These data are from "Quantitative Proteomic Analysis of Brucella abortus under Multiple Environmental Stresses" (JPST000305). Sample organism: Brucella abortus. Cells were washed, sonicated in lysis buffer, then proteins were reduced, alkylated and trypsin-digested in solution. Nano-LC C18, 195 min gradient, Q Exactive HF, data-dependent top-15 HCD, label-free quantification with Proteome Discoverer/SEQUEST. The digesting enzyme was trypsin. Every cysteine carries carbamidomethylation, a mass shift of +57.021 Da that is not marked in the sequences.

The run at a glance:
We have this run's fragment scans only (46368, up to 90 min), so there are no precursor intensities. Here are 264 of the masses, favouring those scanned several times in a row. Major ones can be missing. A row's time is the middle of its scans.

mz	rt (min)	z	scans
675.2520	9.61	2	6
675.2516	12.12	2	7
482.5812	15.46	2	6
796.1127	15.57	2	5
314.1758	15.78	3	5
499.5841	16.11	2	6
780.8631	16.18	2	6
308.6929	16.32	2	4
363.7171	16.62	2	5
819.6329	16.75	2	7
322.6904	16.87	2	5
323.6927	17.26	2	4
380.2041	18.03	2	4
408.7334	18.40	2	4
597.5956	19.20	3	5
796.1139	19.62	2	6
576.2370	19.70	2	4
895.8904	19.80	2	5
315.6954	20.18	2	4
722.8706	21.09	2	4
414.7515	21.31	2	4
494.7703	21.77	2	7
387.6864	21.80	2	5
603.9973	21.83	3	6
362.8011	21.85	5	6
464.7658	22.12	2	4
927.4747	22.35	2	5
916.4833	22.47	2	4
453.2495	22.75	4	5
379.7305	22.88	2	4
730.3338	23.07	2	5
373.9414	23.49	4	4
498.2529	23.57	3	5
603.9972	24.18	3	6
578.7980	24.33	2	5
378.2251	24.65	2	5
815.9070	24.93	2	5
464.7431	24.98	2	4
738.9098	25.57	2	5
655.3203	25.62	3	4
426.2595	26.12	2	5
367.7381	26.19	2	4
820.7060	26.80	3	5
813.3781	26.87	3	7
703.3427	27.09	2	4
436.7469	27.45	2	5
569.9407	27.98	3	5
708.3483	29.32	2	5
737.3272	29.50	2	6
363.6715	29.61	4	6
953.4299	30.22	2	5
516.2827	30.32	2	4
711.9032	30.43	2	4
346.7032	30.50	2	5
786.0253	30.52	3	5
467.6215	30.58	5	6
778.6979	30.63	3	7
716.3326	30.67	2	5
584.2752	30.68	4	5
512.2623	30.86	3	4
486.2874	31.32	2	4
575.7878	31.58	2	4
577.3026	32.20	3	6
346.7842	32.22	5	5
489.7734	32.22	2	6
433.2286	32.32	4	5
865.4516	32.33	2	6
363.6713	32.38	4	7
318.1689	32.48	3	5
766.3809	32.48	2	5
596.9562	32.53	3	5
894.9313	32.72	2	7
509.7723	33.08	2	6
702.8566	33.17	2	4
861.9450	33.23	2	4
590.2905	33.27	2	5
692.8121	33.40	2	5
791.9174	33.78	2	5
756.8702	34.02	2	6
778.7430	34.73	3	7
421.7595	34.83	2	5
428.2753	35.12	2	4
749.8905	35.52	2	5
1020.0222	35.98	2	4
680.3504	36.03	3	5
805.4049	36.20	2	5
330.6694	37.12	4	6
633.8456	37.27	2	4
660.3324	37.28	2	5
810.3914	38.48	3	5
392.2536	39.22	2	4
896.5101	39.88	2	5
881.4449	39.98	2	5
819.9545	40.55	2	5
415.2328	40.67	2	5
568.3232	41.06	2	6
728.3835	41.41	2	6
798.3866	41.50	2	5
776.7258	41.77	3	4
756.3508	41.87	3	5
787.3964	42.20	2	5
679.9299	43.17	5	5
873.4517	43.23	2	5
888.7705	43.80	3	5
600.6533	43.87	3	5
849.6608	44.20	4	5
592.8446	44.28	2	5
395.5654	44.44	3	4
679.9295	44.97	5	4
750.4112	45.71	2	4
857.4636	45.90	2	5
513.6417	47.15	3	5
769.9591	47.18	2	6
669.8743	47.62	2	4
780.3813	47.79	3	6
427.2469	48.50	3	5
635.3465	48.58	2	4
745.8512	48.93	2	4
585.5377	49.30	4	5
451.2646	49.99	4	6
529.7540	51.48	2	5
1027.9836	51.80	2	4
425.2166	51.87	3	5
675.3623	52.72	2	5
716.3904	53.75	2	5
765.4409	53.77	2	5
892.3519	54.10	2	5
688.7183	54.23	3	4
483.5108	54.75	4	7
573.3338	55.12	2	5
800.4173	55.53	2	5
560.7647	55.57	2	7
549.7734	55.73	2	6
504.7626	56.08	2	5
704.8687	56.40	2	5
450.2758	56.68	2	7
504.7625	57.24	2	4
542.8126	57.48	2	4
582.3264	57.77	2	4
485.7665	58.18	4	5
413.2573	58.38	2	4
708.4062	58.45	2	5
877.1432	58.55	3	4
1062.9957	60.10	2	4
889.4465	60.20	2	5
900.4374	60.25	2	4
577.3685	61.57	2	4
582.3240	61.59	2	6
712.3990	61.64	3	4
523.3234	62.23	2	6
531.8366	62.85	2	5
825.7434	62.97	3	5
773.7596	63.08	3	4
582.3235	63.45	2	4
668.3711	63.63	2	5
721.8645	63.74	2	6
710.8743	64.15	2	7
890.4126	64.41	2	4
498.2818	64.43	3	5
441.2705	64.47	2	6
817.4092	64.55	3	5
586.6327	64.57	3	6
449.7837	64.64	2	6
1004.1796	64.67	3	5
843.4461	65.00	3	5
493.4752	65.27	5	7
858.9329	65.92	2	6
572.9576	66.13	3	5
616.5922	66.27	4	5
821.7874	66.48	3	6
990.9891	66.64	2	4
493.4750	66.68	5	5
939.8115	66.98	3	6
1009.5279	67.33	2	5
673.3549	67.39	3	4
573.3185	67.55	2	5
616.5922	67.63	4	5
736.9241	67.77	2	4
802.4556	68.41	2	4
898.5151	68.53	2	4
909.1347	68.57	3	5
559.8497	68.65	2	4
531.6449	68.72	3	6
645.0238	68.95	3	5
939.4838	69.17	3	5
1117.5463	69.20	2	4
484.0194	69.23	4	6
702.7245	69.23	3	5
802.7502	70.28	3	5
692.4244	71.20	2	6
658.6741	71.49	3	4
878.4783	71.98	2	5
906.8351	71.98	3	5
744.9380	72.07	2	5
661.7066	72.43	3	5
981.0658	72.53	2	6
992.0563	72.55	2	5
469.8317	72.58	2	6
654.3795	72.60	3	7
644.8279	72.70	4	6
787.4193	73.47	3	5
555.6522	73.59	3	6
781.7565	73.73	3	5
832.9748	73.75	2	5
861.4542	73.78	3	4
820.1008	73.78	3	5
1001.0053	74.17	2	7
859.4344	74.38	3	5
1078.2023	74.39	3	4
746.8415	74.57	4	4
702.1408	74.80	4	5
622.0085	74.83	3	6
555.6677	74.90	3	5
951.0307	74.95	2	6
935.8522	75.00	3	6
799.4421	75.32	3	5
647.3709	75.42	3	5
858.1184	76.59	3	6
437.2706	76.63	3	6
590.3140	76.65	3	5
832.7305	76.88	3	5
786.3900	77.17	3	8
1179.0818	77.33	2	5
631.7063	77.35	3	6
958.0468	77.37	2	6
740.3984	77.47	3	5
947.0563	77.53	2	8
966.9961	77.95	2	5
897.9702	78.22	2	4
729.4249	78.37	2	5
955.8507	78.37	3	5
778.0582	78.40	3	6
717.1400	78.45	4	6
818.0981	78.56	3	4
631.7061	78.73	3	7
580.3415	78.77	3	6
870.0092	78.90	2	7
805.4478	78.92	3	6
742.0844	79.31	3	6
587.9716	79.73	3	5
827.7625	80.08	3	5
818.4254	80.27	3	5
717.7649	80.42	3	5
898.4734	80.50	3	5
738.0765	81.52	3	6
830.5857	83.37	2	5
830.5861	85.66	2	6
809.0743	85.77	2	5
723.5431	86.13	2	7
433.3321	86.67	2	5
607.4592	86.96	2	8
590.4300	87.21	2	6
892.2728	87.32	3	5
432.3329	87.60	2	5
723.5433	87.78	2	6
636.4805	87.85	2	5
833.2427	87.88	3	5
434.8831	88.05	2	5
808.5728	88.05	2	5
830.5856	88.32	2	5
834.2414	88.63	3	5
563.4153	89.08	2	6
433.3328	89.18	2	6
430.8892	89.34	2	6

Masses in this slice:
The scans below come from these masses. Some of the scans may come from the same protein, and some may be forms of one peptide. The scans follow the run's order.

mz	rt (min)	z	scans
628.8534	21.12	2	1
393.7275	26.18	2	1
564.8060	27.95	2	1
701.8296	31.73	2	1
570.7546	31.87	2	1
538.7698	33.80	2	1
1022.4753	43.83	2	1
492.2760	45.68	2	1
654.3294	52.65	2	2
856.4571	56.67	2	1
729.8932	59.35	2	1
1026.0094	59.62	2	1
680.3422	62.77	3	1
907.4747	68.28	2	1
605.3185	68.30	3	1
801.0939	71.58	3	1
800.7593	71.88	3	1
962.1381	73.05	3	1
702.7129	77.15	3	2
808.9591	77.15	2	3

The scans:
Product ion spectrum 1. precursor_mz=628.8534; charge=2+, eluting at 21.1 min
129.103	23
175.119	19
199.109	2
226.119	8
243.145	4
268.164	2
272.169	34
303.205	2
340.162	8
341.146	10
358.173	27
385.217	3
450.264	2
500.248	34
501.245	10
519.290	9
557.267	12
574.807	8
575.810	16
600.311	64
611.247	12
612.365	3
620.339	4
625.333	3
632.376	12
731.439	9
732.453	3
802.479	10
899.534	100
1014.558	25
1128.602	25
Fragment ions: 175.119 -> y1; 519.290 -> y5; 632.376 -> y6; 731.439 -> y7; 802.479 -> y8; 899.534 -> y9; 1014.558 -> y10; 1128.602 -> y11; 243.145 -> b2; 358.173 -> b3; 625.333 -> b6; 226.119 -> b2-NH3; 340.162 -> b3-H2O; 341.146 -> b3-NH3; 620.339 -> precursor-NH3^2+; 268.164 -> int. PAV
Possible sequences:
1. KNDPAVITTAAR: 0.99

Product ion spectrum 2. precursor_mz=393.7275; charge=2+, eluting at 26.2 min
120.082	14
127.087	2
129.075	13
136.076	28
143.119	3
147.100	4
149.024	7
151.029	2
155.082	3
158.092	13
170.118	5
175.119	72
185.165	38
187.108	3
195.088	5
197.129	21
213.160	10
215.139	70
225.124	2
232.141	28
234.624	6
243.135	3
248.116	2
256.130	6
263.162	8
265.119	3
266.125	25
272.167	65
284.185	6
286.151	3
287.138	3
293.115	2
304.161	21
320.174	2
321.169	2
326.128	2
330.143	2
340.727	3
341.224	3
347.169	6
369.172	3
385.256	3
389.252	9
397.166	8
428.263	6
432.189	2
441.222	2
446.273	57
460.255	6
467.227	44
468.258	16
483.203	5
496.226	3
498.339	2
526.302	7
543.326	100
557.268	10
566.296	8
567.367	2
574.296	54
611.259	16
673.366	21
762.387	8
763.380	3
Fragment ions: 175.119 -> y1; 232.141 -> y2; 347.169 -> y3; 460.255 -> y4; 574.296 -> y5; 673.366 -> y6; 213.160 -> b2; 158.092 -> y1-NH3; 330.143 -> y3-NH3; 557.268 -> y5-NH3; 185.165 -> a2
Possible sequences:
1. IVNLDGR: 0.99

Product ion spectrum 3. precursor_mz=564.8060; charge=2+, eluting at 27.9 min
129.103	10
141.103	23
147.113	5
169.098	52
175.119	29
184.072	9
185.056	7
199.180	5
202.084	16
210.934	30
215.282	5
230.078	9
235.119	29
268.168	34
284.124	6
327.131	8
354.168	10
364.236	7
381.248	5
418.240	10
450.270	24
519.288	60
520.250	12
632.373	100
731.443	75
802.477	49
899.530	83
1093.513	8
Against scan 1, this peptide measures about 128.09 Da lighter. Shared peaks include that scan's y1, y5, y6, y7, y8 and y9. Moved by the same mass: scan 1's b3 to 230.078 (b2 here).
Fragment ions: 175.119 -> y1; 418.240 -> y4; 519.288 -> y5; 632.373 -> y6; 731.443 -> y7; 802.477 -> y8; 899.530 -> y9; 450.270 -> y9^2+; 230.078 -> b2; 327.131 -> b3; 202.084 -> a2; 141.103 -> int. PA-CO; 169.098 -> int. PA; 268.168 -> int. PAV; 284.124 -> int. DPA; 381.248 -> int. PAVI
Possible sequences:
1. NDPAVITTAAR: 0.99

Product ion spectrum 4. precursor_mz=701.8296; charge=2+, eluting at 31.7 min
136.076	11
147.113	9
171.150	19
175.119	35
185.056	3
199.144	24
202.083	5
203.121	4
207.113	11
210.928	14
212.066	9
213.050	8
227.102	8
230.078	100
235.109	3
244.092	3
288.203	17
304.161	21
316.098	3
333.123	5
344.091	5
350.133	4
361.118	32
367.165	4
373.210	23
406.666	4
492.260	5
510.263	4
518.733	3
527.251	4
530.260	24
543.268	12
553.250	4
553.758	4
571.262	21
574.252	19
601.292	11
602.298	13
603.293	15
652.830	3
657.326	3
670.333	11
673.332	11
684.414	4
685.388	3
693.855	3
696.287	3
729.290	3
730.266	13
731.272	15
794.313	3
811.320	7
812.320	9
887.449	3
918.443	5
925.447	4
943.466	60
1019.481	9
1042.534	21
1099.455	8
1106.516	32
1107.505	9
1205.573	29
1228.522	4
Fragment ions: 147.113 -> y1; 373.210 -> y3; 510.263 -> y4; 943.466 -> y8; 1042.534 -> y9; 230.078 -> b2; 361.118 -> b3; 492.260 -> y4-H2O; 925.447 -> y8-H2O; 212.066 -> b2-H2O; 213.050 -> b2-NH3; 344.091 -> b3-NH3; 729.290 -> b7-NH3; 202.083 -> a2; 333.123 -> a3
Possible sequences:
1. DNMVGTQFHPEK: 0.99

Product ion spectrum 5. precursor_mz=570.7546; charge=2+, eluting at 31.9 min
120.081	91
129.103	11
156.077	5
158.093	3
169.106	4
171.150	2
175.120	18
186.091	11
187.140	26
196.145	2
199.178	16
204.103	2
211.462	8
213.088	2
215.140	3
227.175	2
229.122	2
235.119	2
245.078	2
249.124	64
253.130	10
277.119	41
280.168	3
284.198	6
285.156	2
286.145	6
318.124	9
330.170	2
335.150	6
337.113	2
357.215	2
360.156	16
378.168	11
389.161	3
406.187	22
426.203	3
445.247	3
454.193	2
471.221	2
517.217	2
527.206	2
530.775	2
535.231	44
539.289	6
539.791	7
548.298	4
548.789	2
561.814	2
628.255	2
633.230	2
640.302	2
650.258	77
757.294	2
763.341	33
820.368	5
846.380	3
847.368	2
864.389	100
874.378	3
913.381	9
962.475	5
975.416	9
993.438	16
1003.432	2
Fragment ions: 175.120 -> y1; 335.150 -> y2; 406.187 -> y3; 535.231 -> y4; 650.258 -> y5; 763.341 -> y6; 864.389 -> y7; 993.438 -> y8; 277.119 -> b2; 378.168 -> b3; 158.093 -> y1-NH3; 318.124 -> y2-NH3; 389.161 -> y3-NH3; 517.217 -> y4-H2O; 633.230 -> y5-NH3; 846.380 -> y7-H2O; 847.368 -> y7-NH3; 975.416 -> y8-H2O; 360.156 -> b3-H2O; 249.124 -> a2; 215.140 -> int. TI; 245.078 -> int. DE; 330.170 -> int. TID; 120.081 -> F immonium
Possible sequences:
1. FETIDEACR: 0.99

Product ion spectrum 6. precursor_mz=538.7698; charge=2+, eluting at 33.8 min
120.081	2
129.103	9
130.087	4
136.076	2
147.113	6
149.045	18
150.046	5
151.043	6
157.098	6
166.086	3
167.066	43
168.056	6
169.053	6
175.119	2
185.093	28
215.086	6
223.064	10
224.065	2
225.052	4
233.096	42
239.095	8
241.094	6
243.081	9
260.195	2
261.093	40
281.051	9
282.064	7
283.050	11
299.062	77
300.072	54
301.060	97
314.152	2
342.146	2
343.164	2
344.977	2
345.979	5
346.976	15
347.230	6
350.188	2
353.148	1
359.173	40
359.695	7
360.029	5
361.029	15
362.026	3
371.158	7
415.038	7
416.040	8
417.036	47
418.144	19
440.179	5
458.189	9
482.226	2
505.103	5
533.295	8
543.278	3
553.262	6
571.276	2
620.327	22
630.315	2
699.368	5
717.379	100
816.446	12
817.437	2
Fragment ions: 147.113 -> y1; 260.195 -> y2; 347.230 -> y3; 533.295 -> y5; 620.327 -> y6; 717.379 -> y7; 816.446 -> y8; 261.093 -> b2; 129.103 -> y1-H2O; 130.087 -> y1-NH3; 699.368 -> y7-H2O; 350.188 -> y7-H2O^2+; 243.081 -> b2-H2O; 342.146 -> b3-H2O; 233.096 -> a2; 371.158 -> int. PSDA; 458.189 -> int. PSDAS; 571.276 -> int. PSDASL
Possible sequences:
1. EMVPSDASLK: 0.99

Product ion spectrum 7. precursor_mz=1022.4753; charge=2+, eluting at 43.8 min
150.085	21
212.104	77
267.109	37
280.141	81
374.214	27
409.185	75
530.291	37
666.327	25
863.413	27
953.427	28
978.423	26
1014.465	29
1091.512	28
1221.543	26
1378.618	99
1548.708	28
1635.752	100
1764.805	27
Fragment ions: 374.214 -> y3; 863.413 -> y7; 978.423 -> y8; 1091.512 -> y9; 1378.618 -> y12; 1548.708 -> y14; 1635.752 -> y15; 1764.805 -> y16; 280.141 -> b3; 409.185 -> b4; 666.327 -> b7; 953.427 -> b10; 267.109 -> int. HE
Possible sequences:
1. AAHESGISAEIDLTCDAQR: 0.90

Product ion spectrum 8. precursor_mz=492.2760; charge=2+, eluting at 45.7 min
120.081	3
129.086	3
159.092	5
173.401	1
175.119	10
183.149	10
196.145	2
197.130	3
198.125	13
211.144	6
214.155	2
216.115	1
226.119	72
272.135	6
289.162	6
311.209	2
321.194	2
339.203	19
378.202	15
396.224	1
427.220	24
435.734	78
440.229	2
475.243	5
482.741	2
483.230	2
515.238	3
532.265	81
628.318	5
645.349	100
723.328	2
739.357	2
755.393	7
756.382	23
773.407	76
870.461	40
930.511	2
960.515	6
Fragment ions: 175.119 -> y1; 289.162 -> y2; 475.243 -> y3; 532.265 -> y4; 645.349 -> y5; 773.407 -> y6; 870.461 -> y7; 435.734 -> y7^2+; 211.144 -> b2; 339.203 -> b3; 272.135 -> y2-NH3; 515.238 -> y4-NH3; 628.318 -> y5-NH3; 756.382 -> y6-NH3; 427.220 -> y7-NH3^2+; 321.194 -> b3-H2O; 183.149 -> a2; 311.209 -> a3; 198.125 -> int. PQ-CO; 226.119 -> int. PQ; 396.224 -> int. PQIG; 159.092 -> W immonium
Possible sequences:
1. IPQIGWNR: 0.99

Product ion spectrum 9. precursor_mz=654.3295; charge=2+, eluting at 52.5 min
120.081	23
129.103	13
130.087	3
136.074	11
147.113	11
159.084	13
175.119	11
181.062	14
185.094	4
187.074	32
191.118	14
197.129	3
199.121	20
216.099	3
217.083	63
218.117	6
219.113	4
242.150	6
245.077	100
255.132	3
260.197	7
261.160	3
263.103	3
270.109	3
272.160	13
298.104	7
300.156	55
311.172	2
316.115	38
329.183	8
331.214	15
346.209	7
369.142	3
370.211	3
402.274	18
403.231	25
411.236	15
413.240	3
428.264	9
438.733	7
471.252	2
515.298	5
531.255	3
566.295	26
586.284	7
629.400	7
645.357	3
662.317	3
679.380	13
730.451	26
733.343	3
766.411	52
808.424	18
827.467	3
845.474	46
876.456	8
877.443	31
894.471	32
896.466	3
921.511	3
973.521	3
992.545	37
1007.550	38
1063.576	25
Fragment ions: 147.113 -> y1; 260.197 -> y2; 402.274 -> y4; 629.400 -> y6; 730.451 -> y7; 845.474 -> y8; 992.545 -> y9; 1063.576 -> y10; 245.077 -> b2; 316.115 -> b3; 129.103 -> y1-H2O; 130.087 -> y1-NH3; 827.467 -> y8-H2O; 298.104 -> b3-H2O; 217.083 -> a2; 191.118 -> int. AF-CO; 216.099 -> int. TN; 219.113 -> int. AF; 263.103 -> int. FD; 311.172 -> int. TNI-H2O; 329.183 -> int. TNI; 370.211 -> int. NIAA; 120.081 -> F immonium
Possible sequences:
1. DEAFDTNIAALK: 0.99

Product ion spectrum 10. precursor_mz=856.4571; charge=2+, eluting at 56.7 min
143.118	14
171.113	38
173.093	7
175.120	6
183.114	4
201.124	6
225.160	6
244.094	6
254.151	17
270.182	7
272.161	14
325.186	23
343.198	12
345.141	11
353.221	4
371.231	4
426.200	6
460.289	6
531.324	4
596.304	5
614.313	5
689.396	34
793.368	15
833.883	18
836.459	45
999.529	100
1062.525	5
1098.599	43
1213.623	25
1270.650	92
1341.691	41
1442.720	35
Fragment ions: 175.120 -> y1; 460.289 -> y4; 531.324 -> y5; 689.396 -> y7; 836.459 -> y8; 999.529 -> y9; 1098.599 -> y10; 1213.623 -> y11; 1270.650 -> y12; 1341.691 -> y13; 1442.720 -> y14; 171.113 -> b2; 270.182 -> b3; 371.231 -> b4; 614.313 -> b7; 353.221 -> b4-H2O; 596.304 -> b7-H2O; 1062.525 -> b11-H2O; 143.118 -> a2; 173.093 -> int. TA; 183.114 -> int. VT-H2O; 201.124 -> int. VT; 244.094 -> int. AGD; 254.151 -> int. AVT-H2O; 272.161 -> int. AVT; 343.198 -> int. AVTA; 345.141 -> int. TAGD
Possible sequences:
1. VAVTAGDVYFGTAATIR: 0.99

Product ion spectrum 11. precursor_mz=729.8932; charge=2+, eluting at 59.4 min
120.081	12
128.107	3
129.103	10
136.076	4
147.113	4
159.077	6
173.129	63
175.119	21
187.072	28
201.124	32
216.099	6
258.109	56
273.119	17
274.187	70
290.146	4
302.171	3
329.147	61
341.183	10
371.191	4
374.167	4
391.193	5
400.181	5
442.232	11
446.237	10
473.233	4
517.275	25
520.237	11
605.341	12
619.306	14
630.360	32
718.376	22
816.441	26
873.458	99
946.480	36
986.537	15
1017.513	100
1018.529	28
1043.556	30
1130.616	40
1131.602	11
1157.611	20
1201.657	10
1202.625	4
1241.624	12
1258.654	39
Fragment ions: 175.119 -> y1; 274.187 -> y2; 446.237 -> y4; 517.275 -> y5; 630.360 -> y6; 816.441 -> y7; 873.458 -> y8; 986.537 -> y9; 1043.556 -> y10; 1157.611 -> y11; 1258.654 -> y12; 201.124 -> b2; 302.171 -> b3; 473.233 -> b5; 1241.624 -> y12-NH3; 173.129 -> a2; 216.099 -> int. TN; 273.119 -> int. TNG
Possible sequences:
1. TVTNGLGWIAGDVR: 0.99
Likely also present: DAAAIAEVVVETDR [z=2] - 187.072 -> b2; 258.109 -> b3; 290.146 -> y2; 329.147 -> b4; 391.193 -> y3; 442.232 -> b5; 520.237 -> y4; 619.306 -> y5; 718.376 -> y6; 946.480 -> y8

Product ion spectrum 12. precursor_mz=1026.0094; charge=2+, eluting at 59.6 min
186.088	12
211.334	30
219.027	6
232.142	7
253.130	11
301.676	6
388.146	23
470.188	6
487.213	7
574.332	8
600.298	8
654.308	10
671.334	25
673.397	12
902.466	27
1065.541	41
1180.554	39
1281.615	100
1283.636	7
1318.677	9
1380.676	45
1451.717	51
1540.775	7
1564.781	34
Fragment ions: 232.142 -> y2; 574.332 -> y6; 673.397 -> y7; 902.466 -> y10; 1065.541 -> y11; 1180.554 -> y12; 1281.615 -> y13; 1380.676 -> y14; 1451.717 -> y15; 1564.781 -> y16; 186.088 -> b2; 388.146 -> b4; 487.213 -> b5; 600.298 -> b6; 671.334 -> b7; 470.188 -> b5-NH3; 654.308 -> b7-NH3
Possible sequences:
1. NASDVLAVTDYGGDVTAAVGR: 0.99

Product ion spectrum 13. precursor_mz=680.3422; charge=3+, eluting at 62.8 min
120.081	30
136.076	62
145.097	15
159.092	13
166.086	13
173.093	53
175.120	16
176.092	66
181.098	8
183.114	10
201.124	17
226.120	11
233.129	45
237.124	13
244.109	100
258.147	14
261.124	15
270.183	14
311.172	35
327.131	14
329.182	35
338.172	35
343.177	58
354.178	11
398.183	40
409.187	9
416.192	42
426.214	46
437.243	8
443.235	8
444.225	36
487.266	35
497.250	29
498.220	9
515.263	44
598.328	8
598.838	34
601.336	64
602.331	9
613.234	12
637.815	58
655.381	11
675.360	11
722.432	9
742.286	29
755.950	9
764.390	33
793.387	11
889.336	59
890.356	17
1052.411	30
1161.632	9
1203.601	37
Fragment ions: nothing assigned
Possible sequences: not identified

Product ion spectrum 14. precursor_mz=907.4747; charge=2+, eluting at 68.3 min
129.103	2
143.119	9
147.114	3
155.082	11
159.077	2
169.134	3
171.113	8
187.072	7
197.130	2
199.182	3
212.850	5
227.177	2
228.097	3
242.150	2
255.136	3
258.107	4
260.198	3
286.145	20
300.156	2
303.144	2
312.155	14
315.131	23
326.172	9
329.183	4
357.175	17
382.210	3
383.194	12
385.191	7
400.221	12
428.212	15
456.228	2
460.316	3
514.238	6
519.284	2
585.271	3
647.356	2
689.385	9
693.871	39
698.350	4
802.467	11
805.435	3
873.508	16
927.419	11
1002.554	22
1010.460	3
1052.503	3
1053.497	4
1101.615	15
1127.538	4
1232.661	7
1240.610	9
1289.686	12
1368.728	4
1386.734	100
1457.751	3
Fragment ions: 147.114 -> y1; 260.198 -> y2; 460.316 -> y4; 689.385 -> y6; 802.467 -> y7; 873.508 -> y8; 1002.554 -> y9; 1101.615 -> y10; 1232.661 -> y11; 1289.686 -> y12; 1386.734 -> y13; 693.871 -> y13^2+; 1457.751 -> y14; 171.113 -> b2; 286.145 -> b3; 357.175 -> b4; 428.212 -> b5; 129.103 -> y1-H2O; 1368.728 -> y13-H2O; 143.119 -> a2; 329.183 -> a4; 400.221 -> a5; 155.082 -> int. PG; 159.077 -> int. DA-CO; 187.072 -> int. DA; 258.107 -> int. DAA; 300.156 -> int. LDA; 385.191 -> int. PGMV; 514.238 -> int. PGMVE; 585.271 -> int. PGMVEA
Possible sequences:
1. GLDAAPGMVEALNDTVLK: 0.99

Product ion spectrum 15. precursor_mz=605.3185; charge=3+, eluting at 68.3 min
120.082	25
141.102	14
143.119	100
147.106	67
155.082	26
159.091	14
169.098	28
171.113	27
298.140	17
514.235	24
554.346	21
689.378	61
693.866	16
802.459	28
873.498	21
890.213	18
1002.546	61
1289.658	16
Same neutral mass as scan 14, in a different charge state and at about the same time. Recurring here: scan 14's b2, y6, y7, y8, y9, y12 and y13^2+.
Fragment ions: 689.378 -> y6; 802.459 -> y7; 873.498 -> y8; 1002.546 -> y9; 1289.658 -> y12; 693.866 -> y13^2+; 171.113 -> b2; 143.119 -> a2; 141.102 -> int. AP-CO; 155.082 -> int. PG; 169.098 -> int. AP
Possible sequences:
1. GLDAAPGMVEALNDTVLK: 0.90

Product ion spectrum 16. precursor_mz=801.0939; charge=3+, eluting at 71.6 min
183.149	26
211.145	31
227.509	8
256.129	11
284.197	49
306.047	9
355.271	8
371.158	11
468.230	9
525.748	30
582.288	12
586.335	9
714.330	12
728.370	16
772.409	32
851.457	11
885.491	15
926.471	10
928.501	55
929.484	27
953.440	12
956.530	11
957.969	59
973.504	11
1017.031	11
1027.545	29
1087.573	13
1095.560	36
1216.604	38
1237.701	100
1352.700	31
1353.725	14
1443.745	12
Fragment ions: 728.370 -> y5; 928.501 -> y7; 1027.545 -> y8; 1237.701 -> y10; 1352.700 -> y11; 1095.560 -> y20^2+; 211.145 -> b2; 468.230 -> b10^2+; 582.288 -> b12^2+; 183.149 -> a2; 256.129 -> int. PSA
Possible sequences:
1. LPSASTGSPHLDPLVSLINYYR via the M+1 peak: 0.90

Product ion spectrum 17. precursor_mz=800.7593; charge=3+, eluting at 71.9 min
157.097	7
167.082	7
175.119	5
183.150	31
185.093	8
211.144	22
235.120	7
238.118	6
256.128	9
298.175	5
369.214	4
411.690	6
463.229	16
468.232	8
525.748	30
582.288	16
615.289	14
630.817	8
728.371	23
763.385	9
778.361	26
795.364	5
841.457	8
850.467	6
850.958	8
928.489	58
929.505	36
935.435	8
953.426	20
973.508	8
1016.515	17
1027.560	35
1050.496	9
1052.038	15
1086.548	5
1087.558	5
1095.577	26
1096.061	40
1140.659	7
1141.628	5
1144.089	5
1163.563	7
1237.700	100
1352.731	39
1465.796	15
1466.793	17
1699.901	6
Fragment ions: 175.119 -> y1; 615.289 -> y4; 728.371 -> y5; 841.457 -> y6; 928.489 -> y7; 1027.560 -> y8; 1140.659 -> y9; 1237.700 -> y10; 1352.731 -> y11; 1465.796 -> y12; 1699.901 -> y14; 850.467 -> y14^2+; 1016.515 -> y18^2+; 1052.038 -> y19^2+; 1095.577 -> y20^2+; 1144.089 -> y21^2+; 211.144 -> b2; 298.175 -> b3; 369.214 -> b4; 468.232 -> b10^2+; 1163.563 -> b12; 582.288 -> b12^2+; 630.817 -> b13^2+; 1086.548 -> y20-H2O^2+; 183.150 -> a2; 157.097 -> int. PS-CO; 167.082 -> int. PS-H2O; 185.093 -> int. PS; 235.120 -> int. PH; 238.118 -> int. PSA-H2O; 256.128 -> int. PSA; 463.229 -> int. PHLD; 1466.793 -> y12 M+1
Possible sequences:
1. LPSASTGSPHLDPLVSLINYYR: 0.99

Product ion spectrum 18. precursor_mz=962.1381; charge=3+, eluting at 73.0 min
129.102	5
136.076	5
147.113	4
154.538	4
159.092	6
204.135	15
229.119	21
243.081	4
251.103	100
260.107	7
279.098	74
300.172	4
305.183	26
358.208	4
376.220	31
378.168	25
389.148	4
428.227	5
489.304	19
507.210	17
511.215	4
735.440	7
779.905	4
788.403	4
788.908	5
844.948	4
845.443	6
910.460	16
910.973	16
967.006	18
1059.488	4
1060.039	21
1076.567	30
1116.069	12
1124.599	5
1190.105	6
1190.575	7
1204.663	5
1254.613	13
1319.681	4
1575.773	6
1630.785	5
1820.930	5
Fragment ions: nothing assigned
Possible sequences: none found

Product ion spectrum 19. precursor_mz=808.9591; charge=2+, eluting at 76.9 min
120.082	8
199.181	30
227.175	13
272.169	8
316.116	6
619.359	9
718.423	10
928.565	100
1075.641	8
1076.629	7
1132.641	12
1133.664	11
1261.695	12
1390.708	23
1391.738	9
Fragment ions: 272.169 -> y2; 619.359 -> y5; 718.423 -> y6; 928.565 -> y8; 1075.641 -> y9; 1132.641 -> y10; 1261.695 -> y11; 227.175 -> b2; 199.181 -> a2; 316.116 -> int. EEG; 120.082 -> F immonium
Possible sequences:
1. LIEEGFPIVSFLPR: 0.99

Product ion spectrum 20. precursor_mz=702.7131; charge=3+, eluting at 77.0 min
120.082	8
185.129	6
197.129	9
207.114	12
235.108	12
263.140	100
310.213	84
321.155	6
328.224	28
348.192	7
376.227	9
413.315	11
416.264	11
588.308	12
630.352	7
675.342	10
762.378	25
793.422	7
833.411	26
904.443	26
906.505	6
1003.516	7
Fragment ions: 416.264 -> y4; 588.308 -> y6; 675.342 -> y7; 762.378 -> y8; 833.411 -> y9; 904.443 -> y10; 1003.516 -> y11; 235.108 -> b2; 348.192 -> b3; 207.114 -> a2; 120.082 -> F immonium
Possible sequences:
1. SFIASVAALSGVVAASSGDAGLR: 0.90

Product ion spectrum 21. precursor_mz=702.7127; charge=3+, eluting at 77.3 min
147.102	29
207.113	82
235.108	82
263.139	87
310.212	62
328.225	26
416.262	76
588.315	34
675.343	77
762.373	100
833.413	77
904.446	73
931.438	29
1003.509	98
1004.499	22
Same precursor as scan 20 and at about the same time. Shared peaks include scan 20's b2, y4, y6, y7, y8, y9, y10 and y11.
Fragment ions: 416.262 -> y4; 588.315 -> y6; 675.343 -> y7; 762.373 -> y8; 833.413 -> y9; 904.446 -> y10; 1003.509 -> y11; 235.108 -> b2; 207.113 -> a2
Possible sequences:
1. SFIASVAALSGVVAASSGDAGLR: 0.90

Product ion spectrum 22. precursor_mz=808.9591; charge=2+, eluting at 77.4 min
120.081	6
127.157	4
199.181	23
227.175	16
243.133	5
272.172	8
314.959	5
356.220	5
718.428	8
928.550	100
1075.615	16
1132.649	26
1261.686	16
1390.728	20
Same precursor as scan 19 and at about the same time. Recurring here: scan 19's b2, y2, y6, y8, y10 and y11.
Fragment ions: 272.172 -> y2; 718.428 -> y6; 928.550 -> y8; 1075.615 -> y9; 1132.649 -> y10; 1261.686 -> y11; 1390.728 -> y12; 227.175 -> b2; 356.220 -> b3; 199.181 -> a2; 243.133 -> int. IE; 120.081 -> F immonium
Possible sequences:
1. LIEEGFPIVSFLPR: 0.99

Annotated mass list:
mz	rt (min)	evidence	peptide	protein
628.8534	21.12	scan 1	KNDPAVITTAAR	nagB
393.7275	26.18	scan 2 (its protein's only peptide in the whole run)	IVNLDGR	PilZ domain-containing protein (Q576J7) (rests on one peptide)
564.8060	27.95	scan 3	NDPAVITTAAR	nagB
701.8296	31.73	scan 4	DNMVGTQFHPEK	hisH
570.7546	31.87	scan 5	FETIDEACR	biotin--[biotin carboxyl-carrier protein] ligase (Q57DT7)
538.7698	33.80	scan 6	EMVPSDASLK	hisH
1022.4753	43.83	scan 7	AAHESGISAEIDLTCDAQR	hisH
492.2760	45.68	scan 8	IPQIGWNR	hisH
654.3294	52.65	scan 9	DEAFDTNIAALK	nagB
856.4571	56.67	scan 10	VAVTAGDVYFGTAATIR	biotin--[biotin carboxyl-carrier protein] ligase (Q57DT7)
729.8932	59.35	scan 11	TVTNGLGWIAGDVR	hisH
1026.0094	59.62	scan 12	NASDVLAVTDYGGDVTAAVGR	hisH
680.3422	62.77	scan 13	unknown	-
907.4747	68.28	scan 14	GLDAAPGMVEALNDTVLK	hisH
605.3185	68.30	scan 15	GLDAAPGMVEALNDTVLK	hisH
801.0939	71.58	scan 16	LPSASTGSPHLDPLVSLINYYR via the M+1 peak	nagB
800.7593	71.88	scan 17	LPSASTGSPHLDPLVSLINYYR	nagB
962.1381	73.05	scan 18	unknown	-
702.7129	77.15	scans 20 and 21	SFIASVAALSGVVAASSGDAGLR	nagB
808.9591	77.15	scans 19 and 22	LIEEGFPIVSFLPR	nagB

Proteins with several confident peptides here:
- Scans 1, 3, 9, 16, 17, 19, 20, 21 and 22: 6 peptides of NagB, glucosamine-fructose-6-phosphate aminotransferase (nagB, Q579D1). These scans cover residues 39-50, 154-176, 249-274 and 296-317 of its 343 residues.
- Scans 4, 6, 7, 8, 11, 12, 14 and 15: 7 peptides of Imidazole glycerol phosphate synthase subunit HisH (hisH, Q57AH5). These scans cover residues 23-41, 62-79, 102-133 and 167-199 of its 216 residues.
- Scans 5 and 10: 2 peptides of biotin--[biotin carboxyl-carrier protein] ligase (BruAb1_0830, Q57DT7). These scans cover residues 229-237 and 248-264 of its 265 residues.